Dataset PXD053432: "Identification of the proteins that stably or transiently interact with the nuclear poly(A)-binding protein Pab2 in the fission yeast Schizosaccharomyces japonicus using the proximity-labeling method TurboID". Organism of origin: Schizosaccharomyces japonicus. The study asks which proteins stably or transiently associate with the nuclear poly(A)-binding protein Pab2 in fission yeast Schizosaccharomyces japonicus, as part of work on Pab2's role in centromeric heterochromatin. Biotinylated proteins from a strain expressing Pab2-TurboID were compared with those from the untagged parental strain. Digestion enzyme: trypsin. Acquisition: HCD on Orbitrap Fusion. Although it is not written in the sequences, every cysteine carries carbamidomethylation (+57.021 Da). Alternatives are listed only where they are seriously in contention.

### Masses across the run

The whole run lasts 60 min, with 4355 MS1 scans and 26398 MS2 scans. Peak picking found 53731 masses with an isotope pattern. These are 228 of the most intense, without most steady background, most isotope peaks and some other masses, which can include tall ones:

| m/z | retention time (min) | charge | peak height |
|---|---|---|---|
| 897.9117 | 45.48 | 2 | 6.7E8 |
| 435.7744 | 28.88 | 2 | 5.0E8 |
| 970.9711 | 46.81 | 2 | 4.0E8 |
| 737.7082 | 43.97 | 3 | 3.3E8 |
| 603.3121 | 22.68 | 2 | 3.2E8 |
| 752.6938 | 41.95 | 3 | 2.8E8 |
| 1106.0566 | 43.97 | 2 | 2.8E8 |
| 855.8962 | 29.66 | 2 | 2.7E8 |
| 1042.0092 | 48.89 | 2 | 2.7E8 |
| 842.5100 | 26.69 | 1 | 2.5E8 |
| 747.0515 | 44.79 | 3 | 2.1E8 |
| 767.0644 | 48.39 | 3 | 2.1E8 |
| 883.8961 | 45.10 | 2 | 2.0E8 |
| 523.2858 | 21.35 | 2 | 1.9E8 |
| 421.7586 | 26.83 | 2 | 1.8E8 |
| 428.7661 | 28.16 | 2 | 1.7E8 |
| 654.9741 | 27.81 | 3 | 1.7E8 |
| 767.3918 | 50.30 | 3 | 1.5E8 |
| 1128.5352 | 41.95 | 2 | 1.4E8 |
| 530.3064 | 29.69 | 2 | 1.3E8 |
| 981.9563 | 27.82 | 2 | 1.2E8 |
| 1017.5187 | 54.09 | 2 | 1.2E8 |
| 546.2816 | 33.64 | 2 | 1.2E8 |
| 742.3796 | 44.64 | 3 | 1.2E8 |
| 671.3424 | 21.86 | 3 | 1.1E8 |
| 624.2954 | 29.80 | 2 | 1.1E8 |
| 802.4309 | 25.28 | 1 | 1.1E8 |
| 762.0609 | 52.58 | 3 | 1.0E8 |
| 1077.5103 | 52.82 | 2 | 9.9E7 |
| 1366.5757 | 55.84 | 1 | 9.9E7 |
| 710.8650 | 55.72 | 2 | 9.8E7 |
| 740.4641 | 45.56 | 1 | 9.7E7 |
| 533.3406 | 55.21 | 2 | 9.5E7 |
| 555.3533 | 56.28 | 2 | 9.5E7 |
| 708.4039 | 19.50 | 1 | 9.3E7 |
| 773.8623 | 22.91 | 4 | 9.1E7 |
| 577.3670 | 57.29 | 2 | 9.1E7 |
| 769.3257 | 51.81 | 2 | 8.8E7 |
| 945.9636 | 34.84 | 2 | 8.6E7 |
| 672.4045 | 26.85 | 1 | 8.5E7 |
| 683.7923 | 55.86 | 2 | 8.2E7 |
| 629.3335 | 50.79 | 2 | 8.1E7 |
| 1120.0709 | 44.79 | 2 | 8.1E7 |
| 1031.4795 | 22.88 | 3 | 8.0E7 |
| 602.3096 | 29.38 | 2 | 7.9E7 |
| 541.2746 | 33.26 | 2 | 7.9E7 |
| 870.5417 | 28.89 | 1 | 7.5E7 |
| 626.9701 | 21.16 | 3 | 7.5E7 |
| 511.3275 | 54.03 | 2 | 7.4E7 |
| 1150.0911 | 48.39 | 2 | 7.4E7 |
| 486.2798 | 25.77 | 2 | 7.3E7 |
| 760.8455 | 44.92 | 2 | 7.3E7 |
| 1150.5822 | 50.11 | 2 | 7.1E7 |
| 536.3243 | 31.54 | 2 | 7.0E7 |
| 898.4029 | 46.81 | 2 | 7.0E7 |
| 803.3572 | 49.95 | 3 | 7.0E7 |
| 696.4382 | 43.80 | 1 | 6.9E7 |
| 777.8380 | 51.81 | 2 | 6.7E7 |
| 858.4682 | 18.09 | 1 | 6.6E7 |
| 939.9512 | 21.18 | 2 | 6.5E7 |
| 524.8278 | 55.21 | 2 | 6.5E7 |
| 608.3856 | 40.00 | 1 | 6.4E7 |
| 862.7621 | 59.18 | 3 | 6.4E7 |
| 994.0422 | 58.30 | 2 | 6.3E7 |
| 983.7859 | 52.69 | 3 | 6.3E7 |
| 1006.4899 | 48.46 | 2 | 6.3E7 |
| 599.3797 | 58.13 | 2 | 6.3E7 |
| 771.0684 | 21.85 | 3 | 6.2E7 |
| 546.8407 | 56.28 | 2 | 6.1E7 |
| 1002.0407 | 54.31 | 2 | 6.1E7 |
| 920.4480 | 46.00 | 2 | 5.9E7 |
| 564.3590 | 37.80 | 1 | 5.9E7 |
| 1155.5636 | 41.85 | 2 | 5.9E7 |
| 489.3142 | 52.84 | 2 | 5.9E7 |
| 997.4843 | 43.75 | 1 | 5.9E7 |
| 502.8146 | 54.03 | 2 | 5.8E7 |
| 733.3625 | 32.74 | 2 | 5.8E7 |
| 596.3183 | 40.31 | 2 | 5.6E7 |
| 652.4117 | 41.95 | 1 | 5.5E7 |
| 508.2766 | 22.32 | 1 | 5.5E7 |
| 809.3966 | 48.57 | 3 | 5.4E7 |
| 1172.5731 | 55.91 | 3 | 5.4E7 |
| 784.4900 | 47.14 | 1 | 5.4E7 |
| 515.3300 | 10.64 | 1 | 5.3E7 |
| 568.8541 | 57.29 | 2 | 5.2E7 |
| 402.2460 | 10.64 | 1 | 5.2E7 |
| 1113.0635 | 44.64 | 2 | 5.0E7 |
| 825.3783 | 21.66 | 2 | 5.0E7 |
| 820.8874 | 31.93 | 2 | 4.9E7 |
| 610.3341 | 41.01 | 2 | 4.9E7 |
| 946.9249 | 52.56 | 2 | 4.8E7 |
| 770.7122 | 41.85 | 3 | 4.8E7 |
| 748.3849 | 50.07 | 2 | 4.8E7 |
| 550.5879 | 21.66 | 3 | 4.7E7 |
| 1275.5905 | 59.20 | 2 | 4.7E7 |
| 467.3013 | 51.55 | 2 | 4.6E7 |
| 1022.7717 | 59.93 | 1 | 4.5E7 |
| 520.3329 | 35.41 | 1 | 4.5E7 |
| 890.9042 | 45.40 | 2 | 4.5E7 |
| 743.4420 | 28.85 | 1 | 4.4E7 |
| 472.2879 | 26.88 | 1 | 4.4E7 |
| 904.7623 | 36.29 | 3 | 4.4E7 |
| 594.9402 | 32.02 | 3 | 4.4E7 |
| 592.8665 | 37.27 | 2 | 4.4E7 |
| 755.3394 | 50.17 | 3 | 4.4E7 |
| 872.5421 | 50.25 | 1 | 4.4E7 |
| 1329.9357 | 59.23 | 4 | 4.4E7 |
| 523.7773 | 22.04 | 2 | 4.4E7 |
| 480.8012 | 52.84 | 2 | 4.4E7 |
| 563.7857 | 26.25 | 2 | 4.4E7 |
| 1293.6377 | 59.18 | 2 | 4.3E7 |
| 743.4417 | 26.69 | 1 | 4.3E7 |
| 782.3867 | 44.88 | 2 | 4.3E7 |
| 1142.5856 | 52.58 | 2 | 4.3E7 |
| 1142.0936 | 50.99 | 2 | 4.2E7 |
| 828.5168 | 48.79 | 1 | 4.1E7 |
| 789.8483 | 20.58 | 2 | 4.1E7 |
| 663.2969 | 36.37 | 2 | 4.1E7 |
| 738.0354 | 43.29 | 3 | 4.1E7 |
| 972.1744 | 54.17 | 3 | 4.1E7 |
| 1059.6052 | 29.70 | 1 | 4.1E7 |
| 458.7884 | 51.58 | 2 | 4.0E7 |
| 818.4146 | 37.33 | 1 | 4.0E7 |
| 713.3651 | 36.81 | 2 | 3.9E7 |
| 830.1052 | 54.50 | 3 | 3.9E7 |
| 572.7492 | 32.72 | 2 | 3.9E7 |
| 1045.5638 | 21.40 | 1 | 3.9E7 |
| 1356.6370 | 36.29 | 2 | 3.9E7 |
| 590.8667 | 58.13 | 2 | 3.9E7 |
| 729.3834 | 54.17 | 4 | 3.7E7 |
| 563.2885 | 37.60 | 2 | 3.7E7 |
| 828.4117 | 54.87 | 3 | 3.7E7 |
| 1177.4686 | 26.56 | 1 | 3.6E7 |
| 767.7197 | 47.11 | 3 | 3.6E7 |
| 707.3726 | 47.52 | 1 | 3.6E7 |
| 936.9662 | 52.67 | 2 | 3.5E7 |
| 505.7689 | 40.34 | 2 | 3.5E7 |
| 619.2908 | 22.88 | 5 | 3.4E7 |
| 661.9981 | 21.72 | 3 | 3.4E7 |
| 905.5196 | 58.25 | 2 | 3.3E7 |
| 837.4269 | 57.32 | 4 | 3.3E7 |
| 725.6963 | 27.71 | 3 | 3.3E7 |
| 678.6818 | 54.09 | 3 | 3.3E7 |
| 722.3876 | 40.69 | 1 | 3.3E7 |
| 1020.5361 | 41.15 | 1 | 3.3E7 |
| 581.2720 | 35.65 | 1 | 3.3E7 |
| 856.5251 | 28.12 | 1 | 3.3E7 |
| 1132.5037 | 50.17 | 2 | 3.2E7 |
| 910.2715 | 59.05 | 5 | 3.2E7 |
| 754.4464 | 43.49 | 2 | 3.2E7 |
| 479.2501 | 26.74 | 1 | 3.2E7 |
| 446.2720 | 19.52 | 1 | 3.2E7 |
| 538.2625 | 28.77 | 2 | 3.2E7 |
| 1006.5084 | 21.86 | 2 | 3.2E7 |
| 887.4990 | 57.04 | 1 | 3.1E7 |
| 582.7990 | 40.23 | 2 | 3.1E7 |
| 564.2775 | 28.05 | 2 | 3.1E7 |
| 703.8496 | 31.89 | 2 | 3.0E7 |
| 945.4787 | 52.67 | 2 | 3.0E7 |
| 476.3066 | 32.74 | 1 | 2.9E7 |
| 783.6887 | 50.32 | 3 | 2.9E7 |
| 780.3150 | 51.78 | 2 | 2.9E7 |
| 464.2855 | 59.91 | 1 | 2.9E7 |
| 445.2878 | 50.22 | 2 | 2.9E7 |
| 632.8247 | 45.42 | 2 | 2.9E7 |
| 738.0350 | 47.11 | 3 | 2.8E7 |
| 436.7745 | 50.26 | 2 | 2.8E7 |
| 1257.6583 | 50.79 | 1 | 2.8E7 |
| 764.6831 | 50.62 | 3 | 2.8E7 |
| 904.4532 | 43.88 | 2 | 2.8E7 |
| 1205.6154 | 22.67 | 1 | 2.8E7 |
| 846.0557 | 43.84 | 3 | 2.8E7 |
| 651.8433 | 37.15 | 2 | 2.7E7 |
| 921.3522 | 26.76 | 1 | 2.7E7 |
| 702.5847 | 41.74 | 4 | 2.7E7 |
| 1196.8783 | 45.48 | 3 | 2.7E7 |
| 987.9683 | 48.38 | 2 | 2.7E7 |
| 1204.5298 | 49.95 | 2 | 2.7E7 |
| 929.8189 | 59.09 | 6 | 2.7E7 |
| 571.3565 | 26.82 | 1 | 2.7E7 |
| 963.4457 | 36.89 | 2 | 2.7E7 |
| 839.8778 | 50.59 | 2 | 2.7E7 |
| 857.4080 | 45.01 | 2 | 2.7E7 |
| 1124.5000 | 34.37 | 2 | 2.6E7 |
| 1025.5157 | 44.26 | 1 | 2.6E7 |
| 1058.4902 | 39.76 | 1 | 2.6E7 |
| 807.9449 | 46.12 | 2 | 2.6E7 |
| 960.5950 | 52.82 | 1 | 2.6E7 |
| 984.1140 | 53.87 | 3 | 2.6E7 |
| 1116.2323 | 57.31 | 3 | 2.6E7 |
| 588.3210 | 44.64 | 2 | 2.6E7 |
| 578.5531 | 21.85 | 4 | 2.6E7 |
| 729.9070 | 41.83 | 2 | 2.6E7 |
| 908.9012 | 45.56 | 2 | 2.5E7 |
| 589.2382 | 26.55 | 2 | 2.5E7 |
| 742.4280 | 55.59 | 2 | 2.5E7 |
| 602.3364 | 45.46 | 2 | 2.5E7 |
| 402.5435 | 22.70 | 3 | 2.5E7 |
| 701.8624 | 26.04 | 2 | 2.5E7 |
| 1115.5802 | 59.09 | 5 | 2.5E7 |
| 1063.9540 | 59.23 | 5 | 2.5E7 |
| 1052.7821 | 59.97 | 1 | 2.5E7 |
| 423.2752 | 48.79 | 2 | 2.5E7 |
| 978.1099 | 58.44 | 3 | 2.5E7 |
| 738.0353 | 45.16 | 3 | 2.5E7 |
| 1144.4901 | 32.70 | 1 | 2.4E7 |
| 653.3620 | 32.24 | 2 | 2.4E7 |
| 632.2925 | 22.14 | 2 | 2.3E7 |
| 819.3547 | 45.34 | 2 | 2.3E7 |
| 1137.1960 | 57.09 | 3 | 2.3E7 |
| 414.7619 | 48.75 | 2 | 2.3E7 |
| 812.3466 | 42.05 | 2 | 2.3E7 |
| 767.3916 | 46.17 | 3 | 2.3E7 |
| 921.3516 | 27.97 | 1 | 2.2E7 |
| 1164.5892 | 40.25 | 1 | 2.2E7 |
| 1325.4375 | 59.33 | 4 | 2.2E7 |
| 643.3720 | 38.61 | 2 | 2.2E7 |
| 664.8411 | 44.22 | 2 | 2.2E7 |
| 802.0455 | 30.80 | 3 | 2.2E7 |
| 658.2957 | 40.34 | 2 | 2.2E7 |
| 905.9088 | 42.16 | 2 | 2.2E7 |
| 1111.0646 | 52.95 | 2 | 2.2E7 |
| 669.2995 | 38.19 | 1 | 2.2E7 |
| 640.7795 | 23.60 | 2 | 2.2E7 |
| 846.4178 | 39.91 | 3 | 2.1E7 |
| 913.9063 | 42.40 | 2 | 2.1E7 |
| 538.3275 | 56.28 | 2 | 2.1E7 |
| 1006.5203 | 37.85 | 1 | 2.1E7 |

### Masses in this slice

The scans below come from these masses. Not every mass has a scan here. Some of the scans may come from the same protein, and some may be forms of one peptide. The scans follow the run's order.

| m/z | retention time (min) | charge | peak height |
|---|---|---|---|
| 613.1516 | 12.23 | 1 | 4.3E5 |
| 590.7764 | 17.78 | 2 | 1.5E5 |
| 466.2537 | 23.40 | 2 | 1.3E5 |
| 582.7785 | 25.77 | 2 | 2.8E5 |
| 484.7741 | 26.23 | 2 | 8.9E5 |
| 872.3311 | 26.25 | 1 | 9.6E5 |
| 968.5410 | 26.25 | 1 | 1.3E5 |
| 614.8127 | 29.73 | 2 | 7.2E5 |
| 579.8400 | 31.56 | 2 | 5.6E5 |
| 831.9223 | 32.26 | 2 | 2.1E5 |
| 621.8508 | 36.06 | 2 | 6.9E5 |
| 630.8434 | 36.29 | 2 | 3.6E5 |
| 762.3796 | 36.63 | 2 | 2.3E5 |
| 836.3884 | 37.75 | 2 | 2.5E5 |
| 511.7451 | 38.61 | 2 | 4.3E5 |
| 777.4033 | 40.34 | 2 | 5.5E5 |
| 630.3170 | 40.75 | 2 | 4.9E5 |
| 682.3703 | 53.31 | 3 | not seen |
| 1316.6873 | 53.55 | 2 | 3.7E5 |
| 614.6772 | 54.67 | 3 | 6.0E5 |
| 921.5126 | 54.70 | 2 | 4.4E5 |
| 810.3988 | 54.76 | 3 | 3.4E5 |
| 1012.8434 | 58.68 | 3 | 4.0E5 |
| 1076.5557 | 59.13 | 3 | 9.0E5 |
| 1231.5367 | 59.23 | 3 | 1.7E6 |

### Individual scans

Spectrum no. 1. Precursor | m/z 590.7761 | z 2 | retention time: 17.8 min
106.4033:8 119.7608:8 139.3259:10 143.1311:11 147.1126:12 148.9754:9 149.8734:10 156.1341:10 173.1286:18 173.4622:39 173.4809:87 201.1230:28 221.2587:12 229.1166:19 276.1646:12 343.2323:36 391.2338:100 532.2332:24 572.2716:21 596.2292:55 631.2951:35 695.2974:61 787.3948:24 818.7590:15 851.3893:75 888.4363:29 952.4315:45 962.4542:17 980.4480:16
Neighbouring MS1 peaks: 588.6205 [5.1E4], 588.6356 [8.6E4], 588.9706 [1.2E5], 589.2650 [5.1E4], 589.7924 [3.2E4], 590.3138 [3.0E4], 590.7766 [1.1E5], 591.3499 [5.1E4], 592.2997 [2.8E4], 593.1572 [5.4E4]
Ion assignments:
mz,ion
596.2292,y4
695.2974,y5 +V
851.3893,y7 +GV
952.4315,y8 +T
229.1166,b2 +EV
532.2332,y4-CH4SO
631.2951,y5-CH4SO
787.3948,y7-CH4SO
888.4363,y8-CH4SO
201.1230,a2
Candidate: EVTGVVCNM[Oxidation]R (strong)

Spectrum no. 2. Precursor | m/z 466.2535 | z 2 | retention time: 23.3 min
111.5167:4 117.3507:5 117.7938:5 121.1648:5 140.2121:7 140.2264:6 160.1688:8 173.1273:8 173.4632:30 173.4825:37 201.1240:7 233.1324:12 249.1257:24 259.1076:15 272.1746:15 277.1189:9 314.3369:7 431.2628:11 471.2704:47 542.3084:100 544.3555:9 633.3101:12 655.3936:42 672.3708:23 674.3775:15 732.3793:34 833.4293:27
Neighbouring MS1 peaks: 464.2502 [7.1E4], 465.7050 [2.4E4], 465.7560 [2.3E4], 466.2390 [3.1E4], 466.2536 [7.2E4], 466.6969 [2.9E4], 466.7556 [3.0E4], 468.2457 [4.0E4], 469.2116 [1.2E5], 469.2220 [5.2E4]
Ion assignments:
mz,ion
272.1746,y2 +PR
471.2704,y4 +AQ
542.3084,y5 +A
655.3936,y6 +I
277.1189,b2 +EF
259.1076,b2-H2O
249.1257,a2
Candidate: EFIAAQPR (very strong)

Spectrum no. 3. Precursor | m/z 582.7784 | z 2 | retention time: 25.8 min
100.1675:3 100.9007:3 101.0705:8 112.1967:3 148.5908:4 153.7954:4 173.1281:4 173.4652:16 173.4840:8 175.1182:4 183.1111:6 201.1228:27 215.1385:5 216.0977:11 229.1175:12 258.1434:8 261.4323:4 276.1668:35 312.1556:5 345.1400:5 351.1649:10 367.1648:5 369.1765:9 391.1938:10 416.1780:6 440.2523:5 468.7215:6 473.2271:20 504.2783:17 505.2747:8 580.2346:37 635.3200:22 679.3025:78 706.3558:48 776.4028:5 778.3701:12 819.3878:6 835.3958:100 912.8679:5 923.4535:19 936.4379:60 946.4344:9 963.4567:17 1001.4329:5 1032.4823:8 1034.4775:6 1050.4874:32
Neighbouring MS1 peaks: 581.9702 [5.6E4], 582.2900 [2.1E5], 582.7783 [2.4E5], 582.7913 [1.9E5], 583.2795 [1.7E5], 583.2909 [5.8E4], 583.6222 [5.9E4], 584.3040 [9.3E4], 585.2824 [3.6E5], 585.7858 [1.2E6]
Relative to scan 1, the neutral mass is about 16.00 Da lighter. Recurring here: scan 1's b2. Shifted by that mass: scan 1's y4 to 580.2346, y5 to 679.3025, y7 to 835.3958, y8 to 936.4379.
Ion assignments:
mz,ion
175.1182,y1 +R
580.2346,y4 +CNM
679.3025,y5 +V
778.3701,y6 +V
835.3958,y7 +G
936.4379,y8 +T
468.7215,y8++
229.1175,b2 +EV
312.1556,b3-H2O
369.1765,b4-H2O
201.1228,a2
258.1434,int VTG
Candidate: EVTGVVCNMR (very strong)
Probable second peptide in the scan: ISQEAMIDTR [z=2] - y2 276.1668, y3 391.1938, y4 504.2783, y5 635.3200, y6 706.3558, y8 963.4567, y9 1050.4874

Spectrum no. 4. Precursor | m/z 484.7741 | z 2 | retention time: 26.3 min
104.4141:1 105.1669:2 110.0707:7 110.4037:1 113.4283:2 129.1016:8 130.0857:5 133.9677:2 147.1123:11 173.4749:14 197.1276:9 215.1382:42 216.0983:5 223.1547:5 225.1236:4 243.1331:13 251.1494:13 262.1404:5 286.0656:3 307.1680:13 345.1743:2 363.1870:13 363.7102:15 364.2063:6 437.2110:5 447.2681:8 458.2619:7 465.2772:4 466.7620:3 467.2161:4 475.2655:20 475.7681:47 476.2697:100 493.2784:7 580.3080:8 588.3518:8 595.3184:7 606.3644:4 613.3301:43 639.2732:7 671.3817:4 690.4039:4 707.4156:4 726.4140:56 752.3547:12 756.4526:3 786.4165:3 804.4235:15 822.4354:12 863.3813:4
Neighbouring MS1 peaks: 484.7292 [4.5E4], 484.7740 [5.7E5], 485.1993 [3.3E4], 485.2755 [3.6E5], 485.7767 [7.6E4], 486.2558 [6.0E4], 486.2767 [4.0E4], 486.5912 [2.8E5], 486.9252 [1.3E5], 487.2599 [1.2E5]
Ion assignments:
mz,ion
147.1123,y1 +K
262.1404,y2 +D
363.1870,y3 +T
476.2697,y4 +L
613.3301,y5 +H
307.1680,y5++
726.4140,y6 +L
363.7102,y6++
243.1331,b2 +EI
493.2784,b4 +LH
606.3644,b5 +L
707.4156,b6 +T
822.4354,b7 +D
129.1016,y1-H2O
130.0857,y1-NH3
345.1743,y3-H2O
458.2619,y4-H2O
595.3184,y5-H2O
225.1236,b2-H2O
475.2655,b4-H2O
588.3518,b5-H2O
804.4235,b7-H2O
215.1382,a2
475.7681,prec-H2O++
223.1547,int LH-CO
251.1494,int LH
110.0707,immonium H
Candidate: EILHLTDK (very strong)

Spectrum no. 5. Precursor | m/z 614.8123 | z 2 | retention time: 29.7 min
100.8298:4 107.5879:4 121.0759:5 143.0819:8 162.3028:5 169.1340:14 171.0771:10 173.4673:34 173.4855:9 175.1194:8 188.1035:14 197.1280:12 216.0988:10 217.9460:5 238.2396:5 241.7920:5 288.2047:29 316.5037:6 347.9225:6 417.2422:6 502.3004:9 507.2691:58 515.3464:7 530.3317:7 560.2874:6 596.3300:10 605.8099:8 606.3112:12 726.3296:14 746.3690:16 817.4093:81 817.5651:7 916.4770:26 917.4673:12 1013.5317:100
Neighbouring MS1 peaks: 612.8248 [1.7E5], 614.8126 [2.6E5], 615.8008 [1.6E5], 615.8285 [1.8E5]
Ion assignments:
mz,ion
175.1194,y1 +R
288.2047,y2 +L
502.3004,y4 +VD
746.3690,y6 +ED
817.4093,y7 +A
916.4770,y8 +V
1013.5317,y9 +P
507.2691,y9++
216.0988,b2 +NT
188.1035,a2
605.8099,prec-H2O++
169.1340,int PV-CO
197.1280,int PV
606.3112,prec-H2O++ isotope
Candidate: NTPVAEDVDLR (very strong)

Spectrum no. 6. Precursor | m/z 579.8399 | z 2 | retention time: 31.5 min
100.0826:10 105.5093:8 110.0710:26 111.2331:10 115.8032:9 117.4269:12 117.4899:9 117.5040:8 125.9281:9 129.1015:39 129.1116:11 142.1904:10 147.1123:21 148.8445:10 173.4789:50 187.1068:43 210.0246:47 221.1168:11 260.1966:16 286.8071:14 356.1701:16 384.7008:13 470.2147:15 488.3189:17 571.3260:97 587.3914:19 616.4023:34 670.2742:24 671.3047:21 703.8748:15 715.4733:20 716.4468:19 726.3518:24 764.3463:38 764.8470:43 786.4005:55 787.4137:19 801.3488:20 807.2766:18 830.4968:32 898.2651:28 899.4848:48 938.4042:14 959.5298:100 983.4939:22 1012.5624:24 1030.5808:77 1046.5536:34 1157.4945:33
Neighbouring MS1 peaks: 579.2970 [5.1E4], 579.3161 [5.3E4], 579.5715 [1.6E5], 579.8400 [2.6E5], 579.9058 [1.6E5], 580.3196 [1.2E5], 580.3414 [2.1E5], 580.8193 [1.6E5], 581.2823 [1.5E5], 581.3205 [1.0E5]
Ion assignments:
mz,ion
147.1123,y1 +K
260.1966,y2 +L
616.4023,y6
715.4733,y7 +V
830.4968,y8 +D
959.5298,y9 +E
1030.5808,y10 +A
786.4005,b8
899.4848,b9 +I
1012.5624,b10 +L
129.1015,y1-H2O
384.7008,b8-H2O++
571.3260,prec-NH3++
Candidate: KAEDVATAILK (very strong)

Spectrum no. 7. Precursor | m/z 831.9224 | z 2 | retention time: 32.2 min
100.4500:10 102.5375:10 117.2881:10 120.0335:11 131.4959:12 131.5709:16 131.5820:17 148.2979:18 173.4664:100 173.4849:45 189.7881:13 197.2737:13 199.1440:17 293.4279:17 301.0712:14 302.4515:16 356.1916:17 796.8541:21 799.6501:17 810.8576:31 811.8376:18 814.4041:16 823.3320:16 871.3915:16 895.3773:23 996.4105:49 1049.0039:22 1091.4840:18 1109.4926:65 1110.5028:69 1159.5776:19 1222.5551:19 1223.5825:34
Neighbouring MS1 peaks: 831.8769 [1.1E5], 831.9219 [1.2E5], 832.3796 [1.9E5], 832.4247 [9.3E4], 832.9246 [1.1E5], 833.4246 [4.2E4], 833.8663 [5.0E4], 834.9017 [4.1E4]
Ion assignments:
mz,ion
895.3773,y8
996.4105,y9 +T
1109.4926,y10 +L
199.1440,b2 +VV
1159.5776,b10
1091.4840,y10-H2O
356.1916,int NQL
1110.5028,y10 isotope
Candidate: VVNQLLTEM[Oxidation]DGVNSK (strong)

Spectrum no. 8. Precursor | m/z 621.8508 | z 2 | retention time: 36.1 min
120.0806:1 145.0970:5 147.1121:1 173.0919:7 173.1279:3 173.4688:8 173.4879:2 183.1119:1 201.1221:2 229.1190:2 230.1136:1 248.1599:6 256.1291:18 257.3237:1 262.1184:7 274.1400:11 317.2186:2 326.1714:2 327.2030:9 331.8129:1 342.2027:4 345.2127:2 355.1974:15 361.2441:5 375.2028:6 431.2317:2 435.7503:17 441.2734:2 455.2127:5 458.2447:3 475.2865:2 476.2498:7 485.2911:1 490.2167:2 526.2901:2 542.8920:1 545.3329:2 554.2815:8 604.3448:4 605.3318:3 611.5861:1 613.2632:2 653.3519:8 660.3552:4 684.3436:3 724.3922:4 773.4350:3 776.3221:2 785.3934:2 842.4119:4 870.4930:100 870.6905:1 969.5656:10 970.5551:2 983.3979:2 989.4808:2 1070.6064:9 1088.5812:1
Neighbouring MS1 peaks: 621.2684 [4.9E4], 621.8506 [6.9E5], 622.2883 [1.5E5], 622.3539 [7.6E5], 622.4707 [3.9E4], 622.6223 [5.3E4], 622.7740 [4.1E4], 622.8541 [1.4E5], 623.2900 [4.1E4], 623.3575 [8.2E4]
Ion assignments:
mz,ion
147.1121,y1 +K
317.2186,y3 +VA
545.3329,y5 +EV
660.3552,y6 +D
773.4350,y7 +L
870.4930,y8 +P
435.7503,y8++
969.5656,y9 +V
485.2911,y9++
1070.6064,y10 +T
173.0919,b2 +TA
274.1400,b3 +T
201.1221,y2-NH3
256.1291,b3-H2O
355.1974,b4-H2O
145.0970,a2
229.1190,int LD
326.1714,int PLD
455.2127,int PLDE
554.2815,int PLDEV
653.3519,int PLDEVV
Candidate: TATVPLDEVVAK (very strong)

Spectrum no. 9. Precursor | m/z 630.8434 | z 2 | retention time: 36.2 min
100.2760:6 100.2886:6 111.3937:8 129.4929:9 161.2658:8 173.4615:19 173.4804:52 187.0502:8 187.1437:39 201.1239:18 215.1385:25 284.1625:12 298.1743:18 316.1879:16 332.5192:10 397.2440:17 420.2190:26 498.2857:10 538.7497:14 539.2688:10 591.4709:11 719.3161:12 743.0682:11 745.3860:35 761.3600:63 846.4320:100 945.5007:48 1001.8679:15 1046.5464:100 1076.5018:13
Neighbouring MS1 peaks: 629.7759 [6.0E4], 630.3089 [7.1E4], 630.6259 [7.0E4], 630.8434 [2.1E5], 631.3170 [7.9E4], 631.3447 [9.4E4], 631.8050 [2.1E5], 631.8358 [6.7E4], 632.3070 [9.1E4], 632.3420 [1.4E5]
Ion assignments:
mz,ion
420.2190,y4
745.3860,y7 +LPD
846.4320,y8 +T
945.5007,y9 +V
1046.5464,y10 +T
215.1385,b2 +TI
316.1879,b3 +T
298.1743,b3-H2O
397.2440,b4-H2O
498.2857,b5-H2O
187.1437,a2
201.1239,int TV
Candidate: TITVTLPDGSTR (strong)

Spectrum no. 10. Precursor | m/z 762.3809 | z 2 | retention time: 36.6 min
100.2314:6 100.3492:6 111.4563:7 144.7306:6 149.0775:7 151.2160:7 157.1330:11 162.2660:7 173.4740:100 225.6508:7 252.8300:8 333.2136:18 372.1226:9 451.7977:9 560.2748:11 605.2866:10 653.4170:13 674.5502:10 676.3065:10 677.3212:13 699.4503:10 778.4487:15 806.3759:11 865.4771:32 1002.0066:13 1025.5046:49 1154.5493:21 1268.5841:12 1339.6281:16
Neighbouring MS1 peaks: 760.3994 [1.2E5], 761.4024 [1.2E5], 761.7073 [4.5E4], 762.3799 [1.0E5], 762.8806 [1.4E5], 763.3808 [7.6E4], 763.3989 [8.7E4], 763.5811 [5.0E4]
Ion assignments:
mz,ion
333.2136,y3 +SVK
778.4487,y7
865.4771,y8 +S
1025.5046,y9 +C
1154.5493,y10 +E
1268.5841,y11 +N
1339.6281,y12 +A
157.1330,a2
Candidate: AIANECSANFISVK (very strong)

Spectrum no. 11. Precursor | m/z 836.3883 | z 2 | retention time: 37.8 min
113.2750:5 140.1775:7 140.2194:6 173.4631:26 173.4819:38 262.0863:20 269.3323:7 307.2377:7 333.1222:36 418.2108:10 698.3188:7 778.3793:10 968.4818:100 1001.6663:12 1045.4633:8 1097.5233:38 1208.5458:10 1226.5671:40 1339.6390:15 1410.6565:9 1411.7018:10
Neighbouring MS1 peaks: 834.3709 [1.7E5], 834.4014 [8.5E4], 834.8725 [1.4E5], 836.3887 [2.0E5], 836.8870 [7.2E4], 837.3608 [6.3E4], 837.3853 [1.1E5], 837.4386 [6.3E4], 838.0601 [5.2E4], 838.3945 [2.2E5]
Ion assignments:
mz,ion
968.4818,y7
1097.5233,y8 +E
1226.5671,y9 +E
1339.6390,y10 +L
262.0863,b2 +NM[Oxidation]
333.1222,b3 +A
1208.5458,y9-H2O
Candidate: NM[Oxidation]ALEEPEYIQYR (strong)

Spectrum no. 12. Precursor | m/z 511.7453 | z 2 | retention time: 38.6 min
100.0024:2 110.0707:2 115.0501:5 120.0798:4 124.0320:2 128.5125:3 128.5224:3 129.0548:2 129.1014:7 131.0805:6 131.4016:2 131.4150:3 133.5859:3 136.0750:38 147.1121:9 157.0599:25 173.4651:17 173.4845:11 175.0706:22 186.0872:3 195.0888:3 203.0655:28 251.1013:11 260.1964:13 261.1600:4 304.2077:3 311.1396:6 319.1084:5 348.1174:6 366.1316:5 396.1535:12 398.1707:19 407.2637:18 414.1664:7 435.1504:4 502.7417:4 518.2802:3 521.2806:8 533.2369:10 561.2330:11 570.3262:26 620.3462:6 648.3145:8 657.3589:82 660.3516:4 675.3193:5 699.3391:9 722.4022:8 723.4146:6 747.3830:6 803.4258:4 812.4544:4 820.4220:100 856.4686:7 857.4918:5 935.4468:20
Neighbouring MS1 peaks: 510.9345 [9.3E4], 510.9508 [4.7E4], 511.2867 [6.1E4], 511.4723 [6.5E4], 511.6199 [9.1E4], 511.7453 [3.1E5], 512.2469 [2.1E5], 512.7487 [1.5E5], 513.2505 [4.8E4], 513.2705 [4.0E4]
Ion assignments:
mz,ion
147.1121,y1 +K
260.1964,y2 +I
407.2637,y3 +F
570.3262,y4 +Y
657.3589,y5 +S
820.4220,y6 +Y
935.4468,y7 +D
203.0655,b2 +SD
366.1316,b3 +Y
129.1014,y1-H2O
348.1174,b3-H2O
435.1504,b4-H2O
175.0706,a2
502.7417,prec-H2O++
251.1013,int YS
261.1600,int FI
311.1396,int YF
396.1535,int YSY-H2O
398.1707,int SYF
414.1664,int YSY
561.2330,int YSYF
120.0798,immonium F
136.0750,immonium Y
Candidate: SDYSYFIK (very strong)

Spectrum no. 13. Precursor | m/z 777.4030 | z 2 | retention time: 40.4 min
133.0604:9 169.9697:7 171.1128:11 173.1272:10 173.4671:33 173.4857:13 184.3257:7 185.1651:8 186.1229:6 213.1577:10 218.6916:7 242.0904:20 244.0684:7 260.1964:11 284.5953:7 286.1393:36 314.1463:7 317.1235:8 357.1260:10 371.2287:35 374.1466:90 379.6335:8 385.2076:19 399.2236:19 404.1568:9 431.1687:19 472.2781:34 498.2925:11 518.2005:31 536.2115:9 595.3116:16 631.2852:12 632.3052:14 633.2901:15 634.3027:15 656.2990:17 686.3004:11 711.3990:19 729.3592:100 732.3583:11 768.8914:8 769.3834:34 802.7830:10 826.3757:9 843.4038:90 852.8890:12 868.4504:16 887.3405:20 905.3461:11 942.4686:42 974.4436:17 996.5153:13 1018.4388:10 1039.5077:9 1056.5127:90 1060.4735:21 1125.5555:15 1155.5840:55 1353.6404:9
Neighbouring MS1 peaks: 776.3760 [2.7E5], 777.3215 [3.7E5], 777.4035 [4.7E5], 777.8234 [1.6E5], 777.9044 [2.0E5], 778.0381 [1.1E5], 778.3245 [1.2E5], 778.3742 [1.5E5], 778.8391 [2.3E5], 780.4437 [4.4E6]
Ion assignments:
mz,ion
260.1964,y2 +IK
472.2781,y4 +PD
632.3052,y5 +C
729.3592,y6 +P
843.4038,y7 +N
942.4686,y8 +V
1056.5127,y9 +N
1155.5840,y10 +V
171.1128,b2 +LG
286.1393,b3 +D
399.2236,b4 +I
498.2925,b5 +V
711.3990,b7 +NV
826.3757,y7-NH3
595.3116,b6-NH3
371.2287,a4
768.8914,prec-NH3++
185.1651,int IV-CO
213.1577,int IV
385.2076,int GDIV
Candidate: LGDIVNVNPCPDIK (very strong)

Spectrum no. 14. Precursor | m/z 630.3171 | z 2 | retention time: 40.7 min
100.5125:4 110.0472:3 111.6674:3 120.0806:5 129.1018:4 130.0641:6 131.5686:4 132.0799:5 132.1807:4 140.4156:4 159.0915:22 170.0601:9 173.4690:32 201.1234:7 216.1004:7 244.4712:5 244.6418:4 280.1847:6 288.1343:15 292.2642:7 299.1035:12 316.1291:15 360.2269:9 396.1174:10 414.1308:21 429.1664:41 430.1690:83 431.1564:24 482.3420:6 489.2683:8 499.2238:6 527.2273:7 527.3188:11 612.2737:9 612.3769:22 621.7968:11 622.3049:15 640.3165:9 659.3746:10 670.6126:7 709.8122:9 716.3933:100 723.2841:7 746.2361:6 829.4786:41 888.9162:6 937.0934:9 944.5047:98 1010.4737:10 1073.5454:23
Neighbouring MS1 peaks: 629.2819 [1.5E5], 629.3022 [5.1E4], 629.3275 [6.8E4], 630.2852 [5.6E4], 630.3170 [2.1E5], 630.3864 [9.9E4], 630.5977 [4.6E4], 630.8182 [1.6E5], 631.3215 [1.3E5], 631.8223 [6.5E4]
Ion assignments:
mz,ion
360.2269,y3 +NVK
489.2683,y4 +E
659.3746,y6 +GL
716.3933,y7 +G
829.4786,y8 +I
944.5047,y9 +D
1073.5454,y10 +E
316.1291,b2 +WE
431.1564,b3 +D
129.1018,y1-H2O
288.1343,a2
159.0915,immonium W
Candidate: WEDIGGLENVK (very strong)

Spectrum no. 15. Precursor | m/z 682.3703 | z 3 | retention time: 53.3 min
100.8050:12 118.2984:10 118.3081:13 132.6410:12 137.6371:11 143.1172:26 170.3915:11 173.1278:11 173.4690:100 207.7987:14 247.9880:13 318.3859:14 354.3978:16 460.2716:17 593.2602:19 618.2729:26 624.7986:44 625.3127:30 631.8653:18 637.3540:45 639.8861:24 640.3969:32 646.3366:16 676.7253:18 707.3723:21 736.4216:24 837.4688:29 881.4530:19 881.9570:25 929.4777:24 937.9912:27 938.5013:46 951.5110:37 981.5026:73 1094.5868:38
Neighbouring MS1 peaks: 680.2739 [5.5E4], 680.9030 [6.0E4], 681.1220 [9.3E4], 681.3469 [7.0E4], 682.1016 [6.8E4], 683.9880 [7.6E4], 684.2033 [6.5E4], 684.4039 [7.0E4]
Ion assignments:
mz,ion
637.3540,y5
736.4216,y6 +V
837.4688,y7 +T
951.5110,y8 +N
881.4530,y15++
937.9912,y16++ +L
981.5026,b9
1094.5868,b10 +I
929.4777,y16-NH3++
646.3366,b12-H2O++
143.1172,a2
881.9570,y15++ isotope
938.5013,y16++ isotope
Candidate: GLLERPEEGINTVYDVLK (strong)

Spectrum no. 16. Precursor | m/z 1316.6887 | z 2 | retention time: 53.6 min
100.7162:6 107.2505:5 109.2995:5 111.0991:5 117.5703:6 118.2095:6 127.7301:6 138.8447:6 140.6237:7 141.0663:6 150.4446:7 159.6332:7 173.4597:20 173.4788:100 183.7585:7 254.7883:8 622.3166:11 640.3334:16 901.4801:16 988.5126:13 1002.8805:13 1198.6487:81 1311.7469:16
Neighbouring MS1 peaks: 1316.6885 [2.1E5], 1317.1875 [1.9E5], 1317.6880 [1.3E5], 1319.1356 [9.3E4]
Ion assignments:
mz,ion
901.4801,y8
988.5126,y9 +S
1198.6487,y11 +PL
1311.7469,y12 +L
640.3334,b6-H2O
Candidate: SLQETVTSSSSTLLPLSPSVDQLSR (weak)

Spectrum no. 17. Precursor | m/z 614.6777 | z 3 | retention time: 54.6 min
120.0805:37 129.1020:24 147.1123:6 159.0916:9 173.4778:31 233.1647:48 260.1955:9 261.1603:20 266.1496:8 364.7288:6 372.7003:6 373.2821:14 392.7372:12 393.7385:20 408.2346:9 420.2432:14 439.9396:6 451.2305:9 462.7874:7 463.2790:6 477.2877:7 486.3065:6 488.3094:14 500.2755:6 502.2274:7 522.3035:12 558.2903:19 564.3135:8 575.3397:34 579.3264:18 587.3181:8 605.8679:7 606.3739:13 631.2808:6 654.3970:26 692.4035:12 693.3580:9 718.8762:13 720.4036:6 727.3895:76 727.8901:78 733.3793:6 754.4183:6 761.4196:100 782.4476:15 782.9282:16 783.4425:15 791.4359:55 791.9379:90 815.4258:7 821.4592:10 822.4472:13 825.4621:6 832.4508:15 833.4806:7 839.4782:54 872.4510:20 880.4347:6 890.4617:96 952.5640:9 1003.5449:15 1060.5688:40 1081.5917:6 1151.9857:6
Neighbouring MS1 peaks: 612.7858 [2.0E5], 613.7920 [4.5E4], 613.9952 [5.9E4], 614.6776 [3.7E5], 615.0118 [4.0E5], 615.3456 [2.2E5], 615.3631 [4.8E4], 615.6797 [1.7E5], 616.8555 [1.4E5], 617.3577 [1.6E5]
Ion assignments:
mz,ion
147.1123,y1 +K
260.1955,y2 +L
373.2821,y3 +L
488.3094,y4 +D
575.3397,y5 +S
761.4196,y6 +W
890.4617,y7 +E
1003.5449,y8 +L
1060.5688,y9 +G
727.3895,y13++
791.4359,y14++ +K
261.1603,b2 +FL
486.3065,b4 +KP
654.3970,b6 +PA
839.4782,b8 +QG
420.2432,b8++
952.5640,b9 +L
129.1020,y1-H2O
372.7003,y6-NH3++
872.4510,y7-H2O
718.8762,y13-NH3++
782.9282,y14-NH3++
821.4592,b8-H2O
822.4472,b8-NH3
233.1647,a2
266.1496,int PPA
451.2305,int PPAQG
502.2274,int WSDL
564.3135,int PPAQGL
120.0805,immonium F
159.0916,immonium W
727.8901,y13++ isotope
791.9379,y14++ isotope
Candidate: FLKPPAQGLEWSDLLK (very strong)

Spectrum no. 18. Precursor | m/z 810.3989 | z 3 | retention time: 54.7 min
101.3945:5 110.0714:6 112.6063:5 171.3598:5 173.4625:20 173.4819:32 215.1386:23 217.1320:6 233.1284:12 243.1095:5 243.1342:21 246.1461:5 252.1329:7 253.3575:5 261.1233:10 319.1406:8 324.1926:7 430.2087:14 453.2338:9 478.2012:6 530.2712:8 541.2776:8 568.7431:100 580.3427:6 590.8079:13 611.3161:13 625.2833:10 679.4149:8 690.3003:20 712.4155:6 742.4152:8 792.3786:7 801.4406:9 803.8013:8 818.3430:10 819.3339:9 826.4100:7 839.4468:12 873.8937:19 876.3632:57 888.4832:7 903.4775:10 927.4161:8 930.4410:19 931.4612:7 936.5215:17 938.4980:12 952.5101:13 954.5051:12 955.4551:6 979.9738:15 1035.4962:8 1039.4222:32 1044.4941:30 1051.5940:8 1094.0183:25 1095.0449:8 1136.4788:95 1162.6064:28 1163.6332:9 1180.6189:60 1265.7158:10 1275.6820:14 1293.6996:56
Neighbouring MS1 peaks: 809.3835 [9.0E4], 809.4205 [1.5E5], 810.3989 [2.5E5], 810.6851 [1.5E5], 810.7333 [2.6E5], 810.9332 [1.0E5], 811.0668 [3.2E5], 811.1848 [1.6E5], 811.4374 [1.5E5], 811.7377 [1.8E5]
Ion assignments:
mz,ion
1136.4788,y10
568.7431,y10++
625.2833,y11++ +I
1094.0183,y19++
243.1342,b2 +EI
1180.6189,b10
590.8079,b10++
1293.6996,b11 +I
1162.6064,b10-H2O
1275.6820,b11-H2O
215.1386,a2
110.0714,immonium H
Candidate: EILHLTDKETIEFSAHEDSSK (weak)

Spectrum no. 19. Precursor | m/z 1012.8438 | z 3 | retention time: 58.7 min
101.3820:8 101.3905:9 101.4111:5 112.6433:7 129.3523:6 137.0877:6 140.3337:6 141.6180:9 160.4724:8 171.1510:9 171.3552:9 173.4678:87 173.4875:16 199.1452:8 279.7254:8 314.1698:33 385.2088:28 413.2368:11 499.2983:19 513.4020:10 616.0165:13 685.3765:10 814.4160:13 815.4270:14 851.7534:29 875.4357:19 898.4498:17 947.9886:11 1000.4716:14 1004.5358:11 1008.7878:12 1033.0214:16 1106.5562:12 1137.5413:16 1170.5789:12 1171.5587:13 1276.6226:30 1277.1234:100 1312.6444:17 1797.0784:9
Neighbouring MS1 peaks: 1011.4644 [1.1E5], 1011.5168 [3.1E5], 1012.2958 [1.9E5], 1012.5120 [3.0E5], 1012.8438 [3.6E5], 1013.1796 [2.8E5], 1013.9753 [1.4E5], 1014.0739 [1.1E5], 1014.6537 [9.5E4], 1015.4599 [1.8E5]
Ion assignments:
mz,ion
499.2983,y4
814.4160,y7 +EGE
1000.4716,y8 +W
1137.5413,y9 +H
1170.5789,y20++
1276.6226,y22++ +PD
199.1452,b2 +VV
314.1698,b3 +D
413.2368,b4 +V
171.1510,a2
385.2088,int VDVA
1277.1234,y22++ isotope
Candidate: VVDVAPDEFGIVSQDTIIHWEGEPINR as its M+1 isotope (moderate) / VVDVAPDEFGIVSQ[Deamidated]DTIIHWEGEPINR (very weak)
Either deamidation, or the instrument picked a heavier isotope.

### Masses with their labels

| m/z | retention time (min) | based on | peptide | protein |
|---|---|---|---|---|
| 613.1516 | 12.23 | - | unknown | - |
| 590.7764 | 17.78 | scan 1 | EVTGVVCNM[Oxidation]R | tif452 |
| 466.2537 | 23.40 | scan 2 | EFIAAQPR | trs1 |
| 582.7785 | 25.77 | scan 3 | EVTGVVCNMR | tif452 |
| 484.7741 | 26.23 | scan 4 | EILHLTDK | tif452 |
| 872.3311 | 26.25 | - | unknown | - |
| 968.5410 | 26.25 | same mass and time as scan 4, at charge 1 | EILHLTDK | tif452 |
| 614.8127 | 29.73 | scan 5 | NTPVAEDVDLR | cdc48 |
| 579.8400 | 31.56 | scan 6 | KAEDVATAILK | cdc48 |
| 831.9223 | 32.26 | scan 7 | VVNQLLTEM[Oxidation]DGVNSK | cdc48 |
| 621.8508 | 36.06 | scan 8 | TATVPLDEVVAK | trs1 |
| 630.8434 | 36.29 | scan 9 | TITVTLPDGSTR | trs1 |
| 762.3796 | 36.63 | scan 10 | AIANECSANFISVK | cdc48 |
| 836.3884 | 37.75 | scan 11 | NM[Oxidation]ALEEPEYIQYR | trs1 |
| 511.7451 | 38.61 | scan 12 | SDYSYFIK | tif452 |
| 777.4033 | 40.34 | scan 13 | LGDIVNVNPCPDIK | cdc48 |
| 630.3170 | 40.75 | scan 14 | WEDIGGLENVK | cdc48 |
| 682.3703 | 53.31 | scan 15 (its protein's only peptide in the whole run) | GLLERPEEGINTVYDVLK | lcf2 (rests on one peptide) |
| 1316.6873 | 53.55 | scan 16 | SLQETVTSSSSTLLPLSPSVDQLSR (uncertain) | tif452, if the peptide is right |
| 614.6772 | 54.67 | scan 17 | FLKPPAQGLEWSDLLK | tif452 |
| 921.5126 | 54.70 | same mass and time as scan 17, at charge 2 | FLKPPAQGLEWSDLLK | tif452 |
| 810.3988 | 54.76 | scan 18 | EILHLTDKETIEFSAHEDSSK (uncertain) | tif452, if the peptide is right |
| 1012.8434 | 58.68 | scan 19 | VVDVAPDEFGIVSQDTIIHWEGEPINR as its M+1 isotope (uncertain) | cdc48 |
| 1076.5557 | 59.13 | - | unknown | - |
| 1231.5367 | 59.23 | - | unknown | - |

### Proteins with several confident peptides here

- Scans 1, 3, 4, 12 and 17: 4 peptides of Translation initiation factor eIF4E 4F complex subunit (tif452, B6K3N3). These scans cover residues 54-69, 97-104, 154-163 and 191-198 of its 223 residues. Scans 16 and 18 may belong here too.
- Scans 2, 8, 9 and 11: 4 peptides of Threonine--tRNA ligase, cytoplasmic (trs1, B6K047). These scans cover residues 10-22, 35-42, 44-55 and 674-685 of its 699 residues.
- Scans 5, 6, 7, 10, 13, 14 and 19: 7 peptides of AAA family ATPase Cdc48 (cdc48, B6K3Z7). These scans cover residues 26-36, 114-127, 183-209, 494-504, 548-561, 617-631 and 680-690 of its 813 residues.